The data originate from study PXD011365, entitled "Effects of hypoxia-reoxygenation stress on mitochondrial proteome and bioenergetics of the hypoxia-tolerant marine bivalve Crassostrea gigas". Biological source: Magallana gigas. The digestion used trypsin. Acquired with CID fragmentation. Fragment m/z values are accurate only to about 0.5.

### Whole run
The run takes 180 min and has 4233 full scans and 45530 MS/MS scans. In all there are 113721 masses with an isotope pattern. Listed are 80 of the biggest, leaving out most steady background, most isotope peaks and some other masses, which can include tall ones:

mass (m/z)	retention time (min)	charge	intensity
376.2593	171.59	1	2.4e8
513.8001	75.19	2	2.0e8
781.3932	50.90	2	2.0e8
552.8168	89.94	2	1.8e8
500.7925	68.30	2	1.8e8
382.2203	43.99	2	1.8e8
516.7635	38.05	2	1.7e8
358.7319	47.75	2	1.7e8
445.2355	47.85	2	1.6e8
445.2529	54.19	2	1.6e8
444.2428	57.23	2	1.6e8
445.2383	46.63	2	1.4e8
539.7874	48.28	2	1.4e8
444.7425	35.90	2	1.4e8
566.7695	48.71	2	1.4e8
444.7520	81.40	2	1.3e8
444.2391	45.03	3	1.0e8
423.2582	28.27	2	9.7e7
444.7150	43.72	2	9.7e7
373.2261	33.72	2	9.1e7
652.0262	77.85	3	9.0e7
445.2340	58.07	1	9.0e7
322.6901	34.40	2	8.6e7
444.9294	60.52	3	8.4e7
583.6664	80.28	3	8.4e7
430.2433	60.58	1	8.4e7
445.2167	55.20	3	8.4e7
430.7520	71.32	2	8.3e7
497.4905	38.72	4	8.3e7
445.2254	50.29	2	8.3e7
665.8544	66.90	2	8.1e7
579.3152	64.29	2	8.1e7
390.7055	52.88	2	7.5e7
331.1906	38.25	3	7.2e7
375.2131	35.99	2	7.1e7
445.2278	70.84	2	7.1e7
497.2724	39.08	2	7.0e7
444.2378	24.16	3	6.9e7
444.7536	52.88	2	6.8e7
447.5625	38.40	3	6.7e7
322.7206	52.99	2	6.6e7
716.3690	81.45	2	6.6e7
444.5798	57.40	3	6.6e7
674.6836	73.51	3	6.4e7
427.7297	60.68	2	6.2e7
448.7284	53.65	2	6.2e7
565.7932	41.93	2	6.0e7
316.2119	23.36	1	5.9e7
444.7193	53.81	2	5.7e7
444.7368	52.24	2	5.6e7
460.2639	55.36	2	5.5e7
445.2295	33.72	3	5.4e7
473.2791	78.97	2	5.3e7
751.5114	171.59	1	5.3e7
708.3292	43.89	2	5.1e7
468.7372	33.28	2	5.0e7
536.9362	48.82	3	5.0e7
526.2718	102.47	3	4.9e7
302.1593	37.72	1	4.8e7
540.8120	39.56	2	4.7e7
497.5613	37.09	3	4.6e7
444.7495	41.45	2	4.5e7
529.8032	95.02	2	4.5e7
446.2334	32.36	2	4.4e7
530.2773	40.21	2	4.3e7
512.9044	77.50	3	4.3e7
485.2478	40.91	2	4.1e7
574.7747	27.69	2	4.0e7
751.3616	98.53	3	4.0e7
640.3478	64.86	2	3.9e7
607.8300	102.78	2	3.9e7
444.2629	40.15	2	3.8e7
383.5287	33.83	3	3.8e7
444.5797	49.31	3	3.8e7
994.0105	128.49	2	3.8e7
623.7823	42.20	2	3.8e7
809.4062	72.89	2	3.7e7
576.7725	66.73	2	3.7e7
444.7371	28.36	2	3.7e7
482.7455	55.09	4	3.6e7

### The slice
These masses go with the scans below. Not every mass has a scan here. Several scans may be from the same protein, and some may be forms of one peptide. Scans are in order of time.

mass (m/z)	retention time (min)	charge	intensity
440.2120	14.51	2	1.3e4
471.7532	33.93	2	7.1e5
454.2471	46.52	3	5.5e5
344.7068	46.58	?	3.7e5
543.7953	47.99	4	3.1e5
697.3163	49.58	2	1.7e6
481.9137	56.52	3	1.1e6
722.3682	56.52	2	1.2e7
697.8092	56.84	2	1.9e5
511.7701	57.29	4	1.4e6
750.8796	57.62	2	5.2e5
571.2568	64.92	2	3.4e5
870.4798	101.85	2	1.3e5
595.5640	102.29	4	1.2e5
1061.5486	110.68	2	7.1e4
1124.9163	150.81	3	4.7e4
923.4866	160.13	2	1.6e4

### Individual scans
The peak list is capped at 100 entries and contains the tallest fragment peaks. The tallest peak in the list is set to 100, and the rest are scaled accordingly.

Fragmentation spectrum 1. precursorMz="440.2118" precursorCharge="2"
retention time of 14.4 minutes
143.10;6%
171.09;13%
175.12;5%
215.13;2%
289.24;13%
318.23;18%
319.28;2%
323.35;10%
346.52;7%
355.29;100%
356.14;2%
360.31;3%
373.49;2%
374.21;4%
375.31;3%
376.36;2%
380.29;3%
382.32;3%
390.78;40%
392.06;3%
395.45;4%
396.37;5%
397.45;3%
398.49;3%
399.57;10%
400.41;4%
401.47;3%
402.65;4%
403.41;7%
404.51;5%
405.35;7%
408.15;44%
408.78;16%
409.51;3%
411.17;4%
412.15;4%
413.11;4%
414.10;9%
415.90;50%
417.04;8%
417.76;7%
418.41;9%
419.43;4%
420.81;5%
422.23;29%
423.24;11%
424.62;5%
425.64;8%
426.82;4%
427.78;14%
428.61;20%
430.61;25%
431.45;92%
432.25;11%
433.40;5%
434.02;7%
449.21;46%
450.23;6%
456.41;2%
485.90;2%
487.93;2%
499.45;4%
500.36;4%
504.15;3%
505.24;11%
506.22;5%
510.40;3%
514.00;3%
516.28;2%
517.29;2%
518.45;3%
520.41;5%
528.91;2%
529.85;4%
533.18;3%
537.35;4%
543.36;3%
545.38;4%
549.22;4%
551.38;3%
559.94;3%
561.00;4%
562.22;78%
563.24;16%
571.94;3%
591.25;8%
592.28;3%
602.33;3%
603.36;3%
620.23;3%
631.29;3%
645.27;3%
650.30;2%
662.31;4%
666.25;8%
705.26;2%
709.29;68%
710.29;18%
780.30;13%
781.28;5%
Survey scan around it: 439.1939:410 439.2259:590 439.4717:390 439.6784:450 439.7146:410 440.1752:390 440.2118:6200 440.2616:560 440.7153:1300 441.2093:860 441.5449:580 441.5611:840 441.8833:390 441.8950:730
Explained peaks: 175.12 = y1 | 289.24 = y2 | 449.21 = y3 | 562.22 = y4 | 709.29 = y5 | 355.29 = y5++ | 780.30 = y6 | 390.78 = y6++ | 171.09 = b2 | 318.23 = b3 | 591.25 = b5 | 705.26 = b6 | 143.10 = a2 | 431.45 = precursor-H2O++ | 450.23 = y3 isotope | 563.24 = y4 isotope | 592.28 = b5 isotope | 710.29 = y5 isotope | 781.28 = y6 isotope
Likeliest peptide: VAM[Oxidation]LC[Carbamidomethyl]NR, 99%

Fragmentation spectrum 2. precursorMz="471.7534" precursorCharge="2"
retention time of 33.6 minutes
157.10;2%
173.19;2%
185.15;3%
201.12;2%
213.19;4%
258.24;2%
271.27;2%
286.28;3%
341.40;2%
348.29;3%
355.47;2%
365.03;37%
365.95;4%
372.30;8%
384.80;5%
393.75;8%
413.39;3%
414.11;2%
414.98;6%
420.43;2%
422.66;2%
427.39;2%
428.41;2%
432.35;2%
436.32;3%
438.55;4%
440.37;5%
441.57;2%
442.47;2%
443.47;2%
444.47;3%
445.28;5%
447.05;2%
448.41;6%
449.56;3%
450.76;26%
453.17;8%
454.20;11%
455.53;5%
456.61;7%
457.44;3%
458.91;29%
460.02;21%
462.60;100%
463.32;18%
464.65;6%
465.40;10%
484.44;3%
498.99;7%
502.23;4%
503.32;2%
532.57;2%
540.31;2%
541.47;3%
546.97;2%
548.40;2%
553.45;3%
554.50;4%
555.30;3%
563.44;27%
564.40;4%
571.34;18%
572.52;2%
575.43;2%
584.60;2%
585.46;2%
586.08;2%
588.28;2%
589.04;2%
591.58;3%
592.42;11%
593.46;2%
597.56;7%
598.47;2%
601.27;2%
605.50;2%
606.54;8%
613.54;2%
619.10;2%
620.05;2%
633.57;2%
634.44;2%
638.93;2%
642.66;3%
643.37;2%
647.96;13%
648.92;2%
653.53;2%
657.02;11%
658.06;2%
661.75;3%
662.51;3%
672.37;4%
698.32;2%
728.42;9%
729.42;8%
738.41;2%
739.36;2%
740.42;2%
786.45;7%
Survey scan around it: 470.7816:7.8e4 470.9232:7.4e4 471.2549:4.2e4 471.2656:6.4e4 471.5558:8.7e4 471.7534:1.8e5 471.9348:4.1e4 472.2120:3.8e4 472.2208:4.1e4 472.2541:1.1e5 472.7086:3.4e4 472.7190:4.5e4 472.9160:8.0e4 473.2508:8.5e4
Explained peaks: 571.34 = y5 | 672.37 = y6 | 786.45 = y7 | 372.30 = b4 | 462.60 = precursor-H2O++ | 572.52 = y5 isotope
Likeliest peptide: GVNTPALDR, 60%; or none of these, 40%

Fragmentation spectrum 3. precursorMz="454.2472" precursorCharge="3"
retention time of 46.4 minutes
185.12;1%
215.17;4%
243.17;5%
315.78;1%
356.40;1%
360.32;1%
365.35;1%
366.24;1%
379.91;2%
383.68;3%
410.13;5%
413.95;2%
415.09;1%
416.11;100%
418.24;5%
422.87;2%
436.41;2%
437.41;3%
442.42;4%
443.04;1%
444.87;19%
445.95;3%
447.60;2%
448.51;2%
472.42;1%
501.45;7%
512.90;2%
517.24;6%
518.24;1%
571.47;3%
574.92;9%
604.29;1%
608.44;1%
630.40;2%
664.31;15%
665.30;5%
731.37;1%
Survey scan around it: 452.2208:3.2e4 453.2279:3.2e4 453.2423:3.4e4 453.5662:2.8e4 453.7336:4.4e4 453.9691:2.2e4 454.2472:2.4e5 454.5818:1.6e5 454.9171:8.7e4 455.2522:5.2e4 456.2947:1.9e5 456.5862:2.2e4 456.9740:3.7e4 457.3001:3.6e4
Explained peaks: 418.24 = y3 | 517.24 = y4 | 437.41 = y7++ | 501.45 = y8++ | 574.92 = y9++ | 383.68 = y9+++ | 416.11 = y10+++ | 422.87 = b7++ | 448.51 = precursor-H2O+++ | 518.24 = y4 isotope
Likeliest peptide: DPFKDKLVNER, 99%

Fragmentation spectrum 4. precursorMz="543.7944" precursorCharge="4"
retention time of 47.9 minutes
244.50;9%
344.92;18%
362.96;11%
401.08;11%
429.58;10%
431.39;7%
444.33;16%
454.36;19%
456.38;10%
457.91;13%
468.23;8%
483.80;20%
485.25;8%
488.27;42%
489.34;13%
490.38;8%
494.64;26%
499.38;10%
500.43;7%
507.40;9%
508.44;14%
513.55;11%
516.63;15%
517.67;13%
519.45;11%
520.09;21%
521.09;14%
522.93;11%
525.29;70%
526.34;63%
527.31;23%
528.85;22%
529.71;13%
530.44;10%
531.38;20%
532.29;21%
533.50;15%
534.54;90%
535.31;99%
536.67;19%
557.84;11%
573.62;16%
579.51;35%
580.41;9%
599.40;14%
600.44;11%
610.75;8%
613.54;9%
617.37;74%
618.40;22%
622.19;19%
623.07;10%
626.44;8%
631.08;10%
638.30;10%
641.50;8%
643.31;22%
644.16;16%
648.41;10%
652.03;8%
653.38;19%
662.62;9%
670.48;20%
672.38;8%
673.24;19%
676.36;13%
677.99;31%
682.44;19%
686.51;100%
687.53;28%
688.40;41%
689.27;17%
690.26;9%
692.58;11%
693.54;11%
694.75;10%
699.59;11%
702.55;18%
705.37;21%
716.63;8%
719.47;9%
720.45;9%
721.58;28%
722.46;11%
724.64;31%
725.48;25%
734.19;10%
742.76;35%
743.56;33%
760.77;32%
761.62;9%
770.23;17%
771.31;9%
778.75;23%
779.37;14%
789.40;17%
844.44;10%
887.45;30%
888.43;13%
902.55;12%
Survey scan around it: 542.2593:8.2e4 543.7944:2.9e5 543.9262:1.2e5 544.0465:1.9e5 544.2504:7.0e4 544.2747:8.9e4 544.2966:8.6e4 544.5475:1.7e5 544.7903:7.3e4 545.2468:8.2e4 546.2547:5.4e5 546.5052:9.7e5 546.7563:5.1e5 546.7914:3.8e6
Explained peaks: 431.39 = y3 | 488.27 = y4 | 617.37 = y5 | 688.40 = y6 | 579.51 = y10++ | 760.77 = y13++ | 454.36 = b4 | 525.29 = b5 | 653.38 = b6 | 887.45 = b8 | 508.44 = b9++ | 557.84 = b10++ | 686.51 = b12++ | 742.76 = b13++ | 489.34 = y4 isotope | 618.40 = y5 isotope | 689.27 = y6 isotope | 888.43 = b8 isotope
Likeliest peptide: RPAEAQAYKVEQLAEGQRK, 99%

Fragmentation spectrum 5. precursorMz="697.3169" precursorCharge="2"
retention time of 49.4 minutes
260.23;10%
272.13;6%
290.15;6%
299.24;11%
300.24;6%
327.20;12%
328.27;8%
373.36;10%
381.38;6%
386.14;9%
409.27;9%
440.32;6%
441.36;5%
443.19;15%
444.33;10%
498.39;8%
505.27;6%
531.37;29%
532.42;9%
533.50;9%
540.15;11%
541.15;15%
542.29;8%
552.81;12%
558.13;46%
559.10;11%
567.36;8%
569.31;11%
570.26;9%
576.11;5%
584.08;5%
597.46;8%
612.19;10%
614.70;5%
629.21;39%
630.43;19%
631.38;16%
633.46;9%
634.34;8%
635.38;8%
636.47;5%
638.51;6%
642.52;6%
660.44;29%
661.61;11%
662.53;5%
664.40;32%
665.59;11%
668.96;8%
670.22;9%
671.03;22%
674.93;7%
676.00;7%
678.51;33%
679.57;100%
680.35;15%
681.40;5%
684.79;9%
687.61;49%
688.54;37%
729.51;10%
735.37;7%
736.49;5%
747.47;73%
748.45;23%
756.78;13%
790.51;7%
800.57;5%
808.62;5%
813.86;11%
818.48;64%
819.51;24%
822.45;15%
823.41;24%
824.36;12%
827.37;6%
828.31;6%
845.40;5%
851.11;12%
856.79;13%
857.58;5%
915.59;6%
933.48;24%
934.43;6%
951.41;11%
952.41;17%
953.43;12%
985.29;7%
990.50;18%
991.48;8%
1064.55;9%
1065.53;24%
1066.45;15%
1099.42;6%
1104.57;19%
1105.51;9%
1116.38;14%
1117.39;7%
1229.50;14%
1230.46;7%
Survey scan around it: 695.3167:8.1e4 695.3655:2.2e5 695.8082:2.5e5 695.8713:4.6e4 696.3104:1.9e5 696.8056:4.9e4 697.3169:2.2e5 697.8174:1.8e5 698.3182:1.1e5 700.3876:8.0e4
Explained peaks: 260.23 = y2 | 373.36 = y3 | 444.33 = y4 | 531.37 = y5 | 660.44 = y6 | 747.47 = y7 | 818.48 = y8 | 933.48 = y9 | 990.50 = y10 | 1104.57 = y11 | 552.81 = y11++ | 290.15 = b2 | 576.11 = b5 | 642.52 = y6-H2O | 800.57 = y8-H2O | 915.59 = y9-H2O | 272.13 = b2-H2O | 386.14 = b3-H2O | 443.19 = b4-H2O | 558.13 = b5-H2O | 629.21 = b6-H2O | 845.40 = b8-H2O | 1116.38 = b11-H2O | 1229.50 = b12-H2O | 532.42 = y5 isotope | 661.61 = y6 isotope | 748.45 = y7 isotope | 819.51 = y8 isotope | 934.43 = y9 isotope | 991.48 = y10 isotope | 1105.51 = y11 isotope
Likeliest peptide: EC[Carbamidomethyl]NGDASESALLK, 99%

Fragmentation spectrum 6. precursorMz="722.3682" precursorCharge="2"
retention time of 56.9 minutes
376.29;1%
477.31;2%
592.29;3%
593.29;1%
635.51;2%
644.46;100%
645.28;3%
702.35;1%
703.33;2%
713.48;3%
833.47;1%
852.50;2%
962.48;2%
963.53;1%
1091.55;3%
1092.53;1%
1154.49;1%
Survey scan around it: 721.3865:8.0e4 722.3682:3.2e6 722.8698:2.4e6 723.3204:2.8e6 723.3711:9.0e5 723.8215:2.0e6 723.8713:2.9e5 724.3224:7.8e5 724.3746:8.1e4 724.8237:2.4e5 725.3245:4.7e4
Explained peaks: 376.29 = y4 | 477.31 = y5 | 592.29 = y6 | 833.47 = y8 | 962.48 = y9 | 1091.55 = y10 | 644.46 = y12++ | 852.50 = b8 | 702.35 = y7-H2O | 703.33 = y7-NH3 | 635.51 = y12-H2O++ | 713.48 = precursor-H2O++ | 963.53 = y9 isotope | 1092.53 = y10 isotope
Likeliest peptide: GVPVEEIQDTSAAK, 99%

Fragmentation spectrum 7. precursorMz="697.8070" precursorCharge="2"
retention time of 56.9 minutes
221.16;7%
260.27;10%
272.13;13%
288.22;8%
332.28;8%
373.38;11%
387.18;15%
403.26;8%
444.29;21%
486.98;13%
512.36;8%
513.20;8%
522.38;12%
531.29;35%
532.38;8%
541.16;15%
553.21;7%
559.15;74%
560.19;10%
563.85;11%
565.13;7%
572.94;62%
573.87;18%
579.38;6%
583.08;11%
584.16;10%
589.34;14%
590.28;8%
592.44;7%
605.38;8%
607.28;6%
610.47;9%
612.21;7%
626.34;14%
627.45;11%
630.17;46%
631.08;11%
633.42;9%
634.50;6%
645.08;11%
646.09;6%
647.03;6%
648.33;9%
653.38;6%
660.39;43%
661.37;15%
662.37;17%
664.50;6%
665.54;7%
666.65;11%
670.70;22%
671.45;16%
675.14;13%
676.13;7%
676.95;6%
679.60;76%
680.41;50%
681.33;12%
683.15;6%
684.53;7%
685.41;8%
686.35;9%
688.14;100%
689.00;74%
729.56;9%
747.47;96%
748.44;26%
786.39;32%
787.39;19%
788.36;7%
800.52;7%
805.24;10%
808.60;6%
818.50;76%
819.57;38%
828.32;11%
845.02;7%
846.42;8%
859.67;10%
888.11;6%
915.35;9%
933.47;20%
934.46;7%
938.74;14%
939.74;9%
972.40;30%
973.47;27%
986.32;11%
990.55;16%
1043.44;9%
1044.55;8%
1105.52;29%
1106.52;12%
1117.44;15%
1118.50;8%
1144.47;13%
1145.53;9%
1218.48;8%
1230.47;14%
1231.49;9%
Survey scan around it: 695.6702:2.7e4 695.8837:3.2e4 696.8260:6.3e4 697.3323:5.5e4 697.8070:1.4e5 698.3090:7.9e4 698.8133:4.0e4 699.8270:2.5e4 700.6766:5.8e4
Against scan 5, the neutral mass is about 0.98 Da heavier. Recurring here: that scan's y4, y5, y6, y7, y8, y9, y10 and y11++.
Explained peaks: 260.27 = y2 | 373.38 = y3 | 444.29 = y4 | 531.29 = y5 | 660.39 = y6 | 747.47 = y7 | 818.50 = y8 | 933.47 = y9 | 990.55 = y10 | 1105.52 = y11 | 553.21 = y11++ | 633.42 = y12++ | 648.33 = b6 | 800.52 = y8-H2O | 272.13 = b2-H2O | 387.18 = b3-H2O | 559.15 = b5-H2O | 630.17 = b6-H2O | 1117.44 = b11-H2O | 1230.47 = b12-H2O | 532.38 = y5 isotope | 631.08 = b6-H2O isotope | 661.37 = y6 isotope | 748.44 = y7 isotope | 819.57 = y8 isotope | 934.46 = y9 isotope | 1106.52 = y11 isotope
Likeliest peptide: EC[Carbamidomethyl]N[Deamidated]GDASESALLK, 99%

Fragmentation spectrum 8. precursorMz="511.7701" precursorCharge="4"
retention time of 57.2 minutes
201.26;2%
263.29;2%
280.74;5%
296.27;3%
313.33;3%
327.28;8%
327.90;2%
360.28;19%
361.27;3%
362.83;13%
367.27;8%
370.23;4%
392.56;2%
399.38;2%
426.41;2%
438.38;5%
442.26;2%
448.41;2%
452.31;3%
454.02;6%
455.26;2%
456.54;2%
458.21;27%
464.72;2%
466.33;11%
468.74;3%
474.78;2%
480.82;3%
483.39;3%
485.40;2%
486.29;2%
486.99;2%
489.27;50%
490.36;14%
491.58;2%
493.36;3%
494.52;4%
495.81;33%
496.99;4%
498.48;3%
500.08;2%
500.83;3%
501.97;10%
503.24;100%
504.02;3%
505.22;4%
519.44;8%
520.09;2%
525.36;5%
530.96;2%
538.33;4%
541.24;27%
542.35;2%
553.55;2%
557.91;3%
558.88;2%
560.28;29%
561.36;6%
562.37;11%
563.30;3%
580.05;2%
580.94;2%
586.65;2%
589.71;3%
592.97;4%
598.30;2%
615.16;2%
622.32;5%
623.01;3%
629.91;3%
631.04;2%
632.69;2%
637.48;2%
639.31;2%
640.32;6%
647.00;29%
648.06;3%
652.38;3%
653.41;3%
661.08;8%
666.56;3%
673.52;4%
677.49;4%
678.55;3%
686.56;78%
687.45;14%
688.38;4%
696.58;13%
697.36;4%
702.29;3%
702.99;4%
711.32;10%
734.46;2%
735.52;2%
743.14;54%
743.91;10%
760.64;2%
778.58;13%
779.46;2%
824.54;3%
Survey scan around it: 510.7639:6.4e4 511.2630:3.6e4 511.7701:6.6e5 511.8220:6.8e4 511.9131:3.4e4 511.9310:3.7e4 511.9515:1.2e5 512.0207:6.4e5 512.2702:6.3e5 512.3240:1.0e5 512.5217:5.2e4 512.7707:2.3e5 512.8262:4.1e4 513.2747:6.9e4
Against scan 4, this peptide measures about 128.10 Da lighter. Recurring here: that scan's b5, b12++ and b13++. Moved by the same mass, divided by the ion's charge: scan 4's y4 to 360.28 (y3 here), y5 to 489.27 (y4 here), y6 to 560.28 (y5 here), y13++ to 696.58 (y12++ here).
Explained peaks: 360.28 = y3 | 489.27 = y4 | 560.28 = y5 | 673.52 = y6 | 696.58 = y12++ | 525.36 = b5 | 362.83 = b7++ | 686.56 = b12++ | 458.21 = b12+++ | 743.14 = b13++ | 495.81 = b13+++ | 778.58 = b14++ | 519.44 = b14+++ | 562.37 = b15+++ | 361.27 = y3 isotope | 490.36 = y4 isotope | 561.36 = y5 isotope
Likeliest peptide: RPAEAQAYKVEQLAEGQR, 99%

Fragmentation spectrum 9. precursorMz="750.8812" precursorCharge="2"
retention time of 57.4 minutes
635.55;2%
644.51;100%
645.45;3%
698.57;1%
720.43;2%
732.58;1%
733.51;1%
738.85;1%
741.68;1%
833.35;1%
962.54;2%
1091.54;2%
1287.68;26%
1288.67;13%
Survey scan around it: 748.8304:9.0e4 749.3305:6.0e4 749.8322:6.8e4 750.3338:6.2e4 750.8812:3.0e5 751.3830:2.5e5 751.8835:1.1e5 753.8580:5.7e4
Explained peaks: 720.43 = y7 | 962.54 = y9 | 1091.54 = y10 | 1287.68 = y12 | 644.51 = y12++ | 635.55 = y12-H2O++ | 1288.67 = y12 isotope
Likeliest peptide: [Carbamidomethyl]-GVPVEEIQDTSAAK, 35%; or none of these, 65%

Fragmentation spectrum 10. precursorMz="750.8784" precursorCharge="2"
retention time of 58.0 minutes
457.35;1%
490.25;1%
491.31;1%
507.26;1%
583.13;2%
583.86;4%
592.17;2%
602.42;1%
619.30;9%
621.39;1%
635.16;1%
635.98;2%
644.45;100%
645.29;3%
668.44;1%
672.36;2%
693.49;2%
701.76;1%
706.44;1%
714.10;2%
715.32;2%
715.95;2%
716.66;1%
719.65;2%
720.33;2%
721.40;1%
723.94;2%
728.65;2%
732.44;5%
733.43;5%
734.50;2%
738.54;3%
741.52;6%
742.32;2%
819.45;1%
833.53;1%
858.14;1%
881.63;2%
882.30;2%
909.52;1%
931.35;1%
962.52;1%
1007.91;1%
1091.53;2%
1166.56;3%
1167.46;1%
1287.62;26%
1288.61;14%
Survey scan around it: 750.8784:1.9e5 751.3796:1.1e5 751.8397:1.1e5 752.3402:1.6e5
Explained peaks: 720.33 = y7 | 1287.62 = y12 | 644.45 = y12++ | 721.40 = y7 isotope | 1288.61 = y12 isotope
Likeliest peptide: [Carbamidomethyl]-GVPVEEIQDTSAAK, 85%; or none of these, 15%

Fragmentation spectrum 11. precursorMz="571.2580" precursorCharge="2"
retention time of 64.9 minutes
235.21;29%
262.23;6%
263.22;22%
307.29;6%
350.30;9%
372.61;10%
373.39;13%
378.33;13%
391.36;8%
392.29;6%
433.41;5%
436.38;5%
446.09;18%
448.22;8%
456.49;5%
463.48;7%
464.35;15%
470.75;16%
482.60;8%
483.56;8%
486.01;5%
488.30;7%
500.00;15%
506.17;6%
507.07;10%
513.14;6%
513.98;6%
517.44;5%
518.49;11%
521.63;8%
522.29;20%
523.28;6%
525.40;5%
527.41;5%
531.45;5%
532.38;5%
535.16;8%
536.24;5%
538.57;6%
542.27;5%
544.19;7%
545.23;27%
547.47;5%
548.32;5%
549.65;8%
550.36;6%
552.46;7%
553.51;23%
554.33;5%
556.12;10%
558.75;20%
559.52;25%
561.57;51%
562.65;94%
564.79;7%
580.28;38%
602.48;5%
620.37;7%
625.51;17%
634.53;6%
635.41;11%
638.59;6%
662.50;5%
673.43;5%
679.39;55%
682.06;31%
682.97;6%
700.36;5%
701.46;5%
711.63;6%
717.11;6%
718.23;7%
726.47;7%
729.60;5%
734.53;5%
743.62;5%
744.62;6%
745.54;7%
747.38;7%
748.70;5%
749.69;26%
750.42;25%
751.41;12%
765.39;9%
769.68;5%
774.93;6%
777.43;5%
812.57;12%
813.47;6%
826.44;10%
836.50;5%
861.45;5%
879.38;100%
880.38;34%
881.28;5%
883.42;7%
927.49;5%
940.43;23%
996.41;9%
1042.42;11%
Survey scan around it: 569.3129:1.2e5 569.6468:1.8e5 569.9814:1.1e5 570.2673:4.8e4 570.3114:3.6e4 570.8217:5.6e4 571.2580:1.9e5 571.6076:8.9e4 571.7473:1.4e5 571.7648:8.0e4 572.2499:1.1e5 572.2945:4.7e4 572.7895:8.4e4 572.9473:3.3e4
Explained peaks: 262.23 = y2 | 391.36 = y3 | 522.29 = y4 | 635.41 = y5 | 750.42 = y6 | 879.38 = y7 | 1042.42 = y8 | 263.22 = b2 | 392.29 = b3 | 620.37 = b5 | 861.45 = y7-H2O | 235.21 = a2 | 562.65 = precursor-H2O++ | 523.28 = y4 isotope
Likeliest peptide: VYEDIMEDK, 99%

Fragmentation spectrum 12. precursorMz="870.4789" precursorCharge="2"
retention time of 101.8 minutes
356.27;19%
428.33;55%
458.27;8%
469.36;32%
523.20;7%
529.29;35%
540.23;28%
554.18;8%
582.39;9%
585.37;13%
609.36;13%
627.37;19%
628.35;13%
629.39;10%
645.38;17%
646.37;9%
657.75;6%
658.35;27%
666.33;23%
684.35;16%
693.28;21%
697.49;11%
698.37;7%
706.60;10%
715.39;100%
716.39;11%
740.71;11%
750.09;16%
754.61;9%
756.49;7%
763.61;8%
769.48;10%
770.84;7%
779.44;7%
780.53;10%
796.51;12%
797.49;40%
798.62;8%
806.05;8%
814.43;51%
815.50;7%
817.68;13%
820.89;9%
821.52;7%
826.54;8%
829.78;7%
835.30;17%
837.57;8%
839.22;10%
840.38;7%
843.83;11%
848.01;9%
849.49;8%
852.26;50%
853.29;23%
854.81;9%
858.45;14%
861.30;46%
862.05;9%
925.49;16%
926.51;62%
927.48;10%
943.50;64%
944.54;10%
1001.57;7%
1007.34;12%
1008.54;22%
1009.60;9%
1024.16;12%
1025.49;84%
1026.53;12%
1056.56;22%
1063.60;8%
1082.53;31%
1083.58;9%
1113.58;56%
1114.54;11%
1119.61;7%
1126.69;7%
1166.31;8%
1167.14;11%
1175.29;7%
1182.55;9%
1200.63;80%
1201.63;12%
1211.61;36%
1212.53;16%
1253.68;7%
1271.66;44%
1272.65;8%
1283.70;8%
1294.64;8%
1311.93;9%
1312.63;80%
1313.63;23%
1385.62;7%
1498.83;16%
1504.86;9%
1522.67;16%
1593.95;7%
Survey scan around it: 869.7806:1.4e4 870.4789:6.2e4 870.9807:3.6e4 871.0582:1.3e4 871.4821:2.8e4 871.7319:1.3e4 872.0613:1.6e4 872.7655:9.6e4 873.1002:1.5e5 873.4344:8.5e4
Explained peaks: 428.33 = y4 | 529.29 = y5 | 658.35 = y6 | 715.39 = y7 | 814.43 = y8 | 943.50 = y9 | 1056.56 = y10 | 1113.58 = y11 | 1200.63 = y12 | 1271.66 = y13 | 1498.83 = y15 | 750.09 = y15++ | 356.27 = b3 | 469.36 = b4 | 540.23 = b5 | 627.37 = b6 | 684.35 = b7 | 797.49 = b8 | 926.51 = b9 | 1025.49 = b10 | 1082.53 = b11 | 1211.61 = b12 | 1312.63 = b13 | 1522.67 = b15 | 1593.95 = b16 | 925.49 = y9-H2O | 1253.68 = y13-H2O | 523.20 = b5-NH3 | 609.36 = b6-H2O | 666.33 = b7-H2O | 779.44 = b8-H2O | 1008.54 = b10-NH3 | 1294.64 = b13-H2O | 1504.86 = b15-H2O | 769.48 = a8 | 861.30 = precursor-H2O++ | 716.39 = y7 isotope | 798.62 = b8 isotope | 815.50 = y8 isotope | 927.48 = b9 isotope | 944.54 = y9 isotope | 1009.60 = b10-NH3 isotope | 1026.53 = b10 isotope | 1083.58 = b11 isotope | 1114.54 = y11 isotope | 1201.63 = y12 isotope | 1212.53 = b12 isotope | 1272.65 = y13 isotope | 1313.63 = b13 isotope
Likeliest peptide: [Carbamidomethyl]-IANLASGLEVGETPIAK, 75%; or none of these, 25%

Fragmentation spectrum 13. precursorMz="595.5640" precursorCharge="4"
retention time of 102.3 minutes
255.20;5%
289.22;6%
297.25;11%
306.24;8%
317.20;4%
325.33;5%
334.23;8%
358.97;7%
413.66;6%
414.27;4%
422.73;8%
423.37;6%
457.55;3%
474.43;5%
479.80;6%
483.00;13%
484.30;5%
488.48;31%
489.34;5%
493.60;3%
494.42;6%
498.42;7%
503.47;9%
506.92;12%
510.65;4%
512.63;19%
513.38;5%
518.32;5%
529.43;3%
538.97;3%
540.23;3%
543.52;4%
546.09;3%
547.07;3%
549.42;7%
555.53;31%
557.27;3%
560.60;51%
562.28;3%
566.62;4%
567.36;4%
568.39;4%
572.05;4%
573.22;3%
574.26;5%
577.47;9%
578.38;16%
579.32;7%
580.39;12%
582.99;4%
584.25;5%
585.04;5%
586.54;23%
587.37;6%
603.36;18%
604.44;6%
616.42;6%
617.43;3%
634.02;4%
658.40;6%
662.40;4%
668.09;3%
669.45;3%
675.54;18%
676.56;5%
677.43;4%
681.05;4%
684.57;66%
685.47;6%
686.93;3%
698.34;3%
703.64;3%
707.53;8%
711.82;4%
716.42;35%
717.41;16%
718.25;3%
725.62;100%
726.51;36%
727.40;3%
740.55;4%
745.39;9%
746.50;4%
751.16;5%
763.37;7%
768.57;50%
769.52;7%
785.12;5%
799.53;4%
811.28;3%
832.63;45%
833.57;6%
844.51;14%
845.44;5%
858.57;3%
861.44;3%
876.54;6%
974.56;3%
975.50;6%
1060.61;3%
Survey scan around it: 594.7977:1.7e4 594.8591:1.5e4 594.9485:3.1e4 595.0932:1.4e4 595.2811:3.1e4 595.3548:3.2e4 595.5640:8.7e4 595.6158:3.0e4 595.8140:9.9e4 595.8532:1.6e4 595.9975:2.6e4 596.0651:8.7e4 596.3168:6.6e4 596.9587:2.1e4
Explained peaks: 488.48 = y4 | 603.36 = y5 | 716.42 = y6 | 844.51 = y7 | 549.42 = b6 | 684.57 = b13++ | 768.57 = b15++ | 512.63 = b15+++ | 832.63 = b16++ | 555.53 = b16+++ | 745.39 = b21+++ | 675.54 = b13-H2O++ | 506.92 = y9++ or b15-H2O+++ | 489.34 = y4 isotope | 604.44 = y5 isotope | 717.41 = y6 isotope | 845.44 = y7 isotope
Likeliest peptide: AAVIHGSDLRDMTPAQIDEVLK, 99%

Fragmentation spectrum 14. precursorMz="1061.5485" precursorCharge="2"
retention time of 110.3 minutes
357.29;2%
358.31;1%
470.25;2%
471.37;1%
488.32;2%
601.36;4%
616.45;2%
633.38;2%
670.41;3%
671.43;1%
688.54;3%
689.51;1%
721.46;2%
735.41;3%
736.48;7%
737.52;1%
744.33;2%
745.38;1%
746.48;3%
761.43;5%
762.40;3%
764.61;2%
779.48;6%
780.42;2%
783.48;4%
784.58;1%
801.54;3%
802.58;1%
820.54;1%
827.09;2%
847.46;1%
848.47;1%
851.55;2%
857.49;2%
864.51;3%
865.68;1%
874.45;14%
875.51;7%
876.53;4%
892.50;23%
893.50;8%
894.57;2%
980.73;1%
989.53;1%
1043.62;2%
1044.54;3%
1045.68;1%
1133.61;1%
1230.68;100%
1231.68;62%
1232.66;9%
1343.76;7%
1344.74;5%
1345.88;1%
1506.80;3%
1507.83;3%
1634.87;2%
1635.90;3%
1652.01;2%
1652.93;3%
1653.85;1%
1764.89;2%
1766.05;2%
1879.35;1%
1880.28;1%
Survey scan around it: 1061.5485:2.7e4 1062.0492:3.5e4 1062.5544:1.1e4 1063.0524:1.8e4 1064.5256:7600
Explained peaks: 721.46 = y6 | 820.54 = y7 | 1230.68 = y11 | 1343.76 = y12 | 1506.80 = y13 | 488.32 = b4 | 779.48 = b6 | 892.50 = b7 | 989.53 = b8 | 1652.01 = b14 | 1764.89 = b15 | 470.25 = b4-H2O | 761.43 = b6-H2O | 874.45 = b7-H2O | 864.51 = a7 | 780.42 = b6 isotope | 893.50 = b7 isotope | 1231.68 = y11 isotope | 1344.74 = y12 isotope | 1507.83 = y13 isotope | 1766.05 = b15 isotope
Likeliest peptide: C[Carbamidomethyl]ITIQYIPPTDVSYINPK, 99%

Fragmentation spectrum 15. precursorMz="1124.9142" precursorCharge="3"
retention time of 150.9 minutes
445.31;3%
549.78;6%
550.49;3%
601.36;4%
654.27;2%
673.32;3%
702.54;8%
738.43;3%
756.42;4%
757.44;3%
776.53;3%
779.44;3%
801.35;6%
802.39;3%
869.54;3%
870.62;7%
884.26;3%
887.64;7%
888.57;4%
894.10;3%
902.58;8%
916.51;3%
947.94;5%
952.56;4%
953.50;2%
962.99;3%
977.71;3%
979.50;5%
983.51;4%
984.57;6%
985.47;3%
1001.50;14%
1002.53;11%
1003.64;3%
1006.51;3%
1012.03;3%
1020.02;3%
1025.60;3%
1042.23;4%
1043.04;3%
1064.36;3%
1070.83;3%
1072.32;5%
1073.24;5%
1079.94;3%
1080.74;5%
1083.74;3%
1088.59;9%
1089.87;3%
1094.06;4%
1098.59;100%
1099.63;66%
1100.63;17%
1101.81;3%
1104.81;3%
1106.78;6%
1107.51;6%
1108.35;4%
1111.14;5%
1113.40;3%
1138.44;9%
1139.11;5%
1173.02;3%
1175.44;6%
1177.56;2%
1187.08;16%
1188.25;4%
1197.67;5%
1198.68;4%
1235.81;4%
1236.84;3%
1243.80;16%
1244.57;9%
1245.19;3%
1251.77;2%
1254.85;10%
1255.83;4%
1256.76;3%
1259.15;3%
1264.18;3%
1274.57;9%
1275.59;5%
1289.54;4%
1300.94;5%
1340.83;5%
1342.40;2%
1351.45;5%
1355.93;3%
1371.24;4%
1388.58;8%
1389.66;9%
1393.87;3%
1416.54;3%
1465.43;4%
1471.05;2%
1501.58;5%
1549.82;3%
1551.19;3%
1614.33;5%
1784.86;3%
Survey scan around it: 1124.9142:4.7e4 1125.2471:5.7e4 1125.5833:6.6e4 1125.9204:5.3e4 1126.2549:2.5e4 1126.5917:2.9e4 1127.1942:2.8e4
Explained peaks: 445.31 = y4 | 601.36 = y6 | 702.54 = y7 | 801.35 = y8 | 902.58 = y9 | 1254.85 = y13 | 1243.80 = y24++ | 673.32 = b6 | 887.64 = b8 | 756.42 = b7-H2O | 1001.50 = b9 or y10 | 1088.59 = y21++ or b20++ | 1098.59 = y11 or b10 | 1138.44 = y22++ or b21++ | 802.39 = y8 isotope | 888.57 = b8 isotope | 1255.83 = y13 isotope
Likeliest peptide: ISLEVMTLNPVC[Carbamidomethyl]ESVETSEGVPVTVTGVAQVK, 90%

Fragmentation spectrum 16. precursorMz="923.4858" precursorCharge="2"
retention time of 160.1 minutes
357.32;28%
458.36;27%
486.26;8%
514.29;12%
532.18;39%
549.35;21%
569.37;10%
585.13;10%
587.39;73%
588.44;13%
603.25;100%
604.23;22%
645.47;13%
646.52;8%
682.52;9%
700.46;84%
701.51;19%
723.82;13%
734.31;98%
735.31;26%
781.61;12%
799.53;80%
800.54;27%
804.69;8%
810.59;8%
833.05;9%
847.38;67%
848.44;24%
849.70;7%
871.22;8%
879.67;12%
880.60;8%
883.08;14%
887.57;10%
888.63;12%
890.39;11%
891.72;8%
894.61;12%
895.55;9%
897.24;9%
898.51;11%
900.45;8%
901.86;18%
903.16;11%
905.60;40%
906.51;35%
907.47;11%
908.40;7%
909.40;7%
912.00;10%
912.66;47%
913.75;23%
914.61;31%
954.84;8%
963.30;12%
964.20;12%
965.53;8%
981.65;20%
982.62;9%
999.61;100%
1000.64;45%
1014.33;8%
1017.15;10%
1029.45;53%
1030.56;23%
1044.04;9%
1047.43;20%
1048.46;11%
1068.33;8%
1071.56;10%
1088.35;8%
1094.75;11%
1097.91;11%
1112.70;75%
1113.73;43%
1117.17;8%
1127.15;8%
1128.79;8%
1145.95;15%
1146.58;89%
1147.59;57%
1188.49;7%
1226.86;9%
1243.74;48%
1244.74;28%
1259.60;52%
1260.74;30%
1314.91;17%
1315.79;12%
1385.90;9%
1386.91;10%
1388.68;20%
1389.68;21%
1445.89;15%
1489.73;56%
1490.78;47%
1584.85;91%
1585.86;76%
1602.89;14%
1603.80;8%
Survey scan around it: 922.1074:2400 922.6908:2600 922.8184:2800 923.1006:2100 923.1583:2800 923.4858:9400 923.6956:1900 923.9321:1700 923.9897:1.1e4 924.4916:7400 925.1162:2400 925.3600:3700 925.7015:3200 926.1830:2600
Explained peaks: 357.32 = y3 | 458.36 = y4 | 587.39 = y5 | 700.46 = y6 | 799.53 = y7 | 912.66 = y8 | 999.61 = y9 | 1112.70 = y10 | 1243.74 = y11 | 1314.91 = y12 | 1385.90 = y13 | 532.18 = b5 | 603.25 = b6 | 734.31 = b7 | 847.38 = b8 | 1047.43 = b10 | 1146.58 = b11 | 1259.60 = b12 | 1388.68 = b13 | 1489.73 = b14 | 1602.89 = b15 | 569.37 = y5-H2O | 894.61 = y8-H2O | 981.65 = y9-H2O | 514.29 = b5-H2O | 1029.45 = b10-H2O | 1584.85 = b15-H2O | 914.61 = precursor-H2O++ | 588.44 = y5 isotope | 604.23 = b6 isotope | 701.51 = y6 isotope | 735.31 = b7 isotope | 800.54 = y7 isotope | 848.44 = b8 isotope | 913.75 = y8 isotope | 1000.64 = y9 isotope | 1030.56 = b10-H2O isotope | 1048.46 = b10 isotope | 1113.73 = y10 isotope | 1147.59 = b11 isotope | 1244.74 = y11 isotope | 1260.74 = b12 isotope | 1315.79 = y12 isotope | 1389.68 = b13 isotope | 1490.78 = b14 isotope | 1585.86 = b15-H2O isotope | 1603.80 = b15 isotope
Likeliest peptide: [Gln->pyro-Glu]-QYGEAAMLSLVLETLPK, 99%

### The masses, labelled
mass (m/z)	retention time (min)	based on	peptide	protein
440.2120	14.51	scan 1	VAM[Oxidation]LC[Carbamidomethyl]NR	Sodium/potassium-transporting ATPase subunit alpha (K1R0L4)
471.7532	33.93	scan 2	GVNTPALDR (uncertain)	H(+)-transporting two-sector ATPase (K1Q9V3), if the peptide is right
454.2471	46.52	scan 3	DPFKDKLVNER	Sodium/potassium-transporting ATPase subunit alpha (K1R0L4)
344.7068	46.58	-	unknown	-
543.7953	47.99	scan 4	RPAEAQAYKVEQLAEGQRK	Flotillin-2 (K1QGA2)
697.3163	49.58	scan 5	EC[Carbamidomethyl]NGDASESALLK	Sodium/potassium-transporting ATPase subunit alpha (K1R0L4)
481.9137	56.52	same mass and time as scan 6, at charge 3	GVPVEEIQDTSAAK	Sodium/potassium-transporting ATPase subunit alpha (K1R0L4)
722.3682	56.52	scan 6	GVPVEEIQDTSAAK	Sodium/potassium-transporting ATPase subunit alpha (K1R0L4)
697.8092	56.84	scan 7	EC[Carbamidomethyl]N[Deamidated]GDASESALLK	Sodium/potassium-transporting ATPase subunit alpha (K1R0L4)
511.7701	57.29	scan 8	RPAEAQAYKVEQLAEGQR	Flotillin-2 (K1QGA2)
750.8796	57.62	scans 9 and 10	[Carbamidomethyl]-GVPVEEIQDTSAAK	Sodium/potassium-transporting ATPase subunit alpha (K1R0L4)
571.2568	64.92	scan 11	VYEDIMEDK	Transmembrane protein 53 (K1QZT6)
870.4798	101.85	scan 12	[Carbamidomethyl]-IANLASGLEVGETPIAK (uncertain)	Sodium/potassium-transporting ATPase subunit alpha (K1R0L4), if the peptide is right
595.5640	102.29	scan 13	AAVIHGSDLRDMTPAQIDEVLK	Sodium/potassium-transporting ATPase subunit alpha (K1R0L4)
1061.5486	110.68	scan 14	C[Carbamidomethyl]ITIQYIPPTDVSYINPK	Transmembrane protein 53 (K1QZT6)
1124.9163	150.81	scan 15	ISLEVMTLNPVC[Carbamidomethyl]ESVETSEGVPVTVTGVAQVK	Flotillin-2 (K1QGA2)
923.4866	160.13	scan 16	[Gln->pyro-Glu]-QYGEAAMLSLVLETLPK	Flotillin-2 (K1QGA2)

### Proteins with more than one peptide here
- Scans 1, 3, 5, 6, 7, 10 and 13: 5 peptides of Sodium/potassium-transporting ATPase subunit alpha (CGI_10005591, K1R0L4, Magallana gigas). These scans cover residues 468-474, 490-502, 675-710 and 865-875 of its 1050 residues. Scans 9 and 12 may belong here too.
- Scans 4, 8, 15 and 16: 4 peptides of Flotillin-2 (CGI_10024320, K1QGA2, Magallana gigas). These scans cover residues 73-104, 316-334 and 378-394 of its 452 residues.
- Scans 11 and 14: 2 peptides of Transmembrane protein 53 (CGI_10024586, K1QZT6, Magallana gigas). These scans cover residues 64-81 and 203-211 of its 294 residues.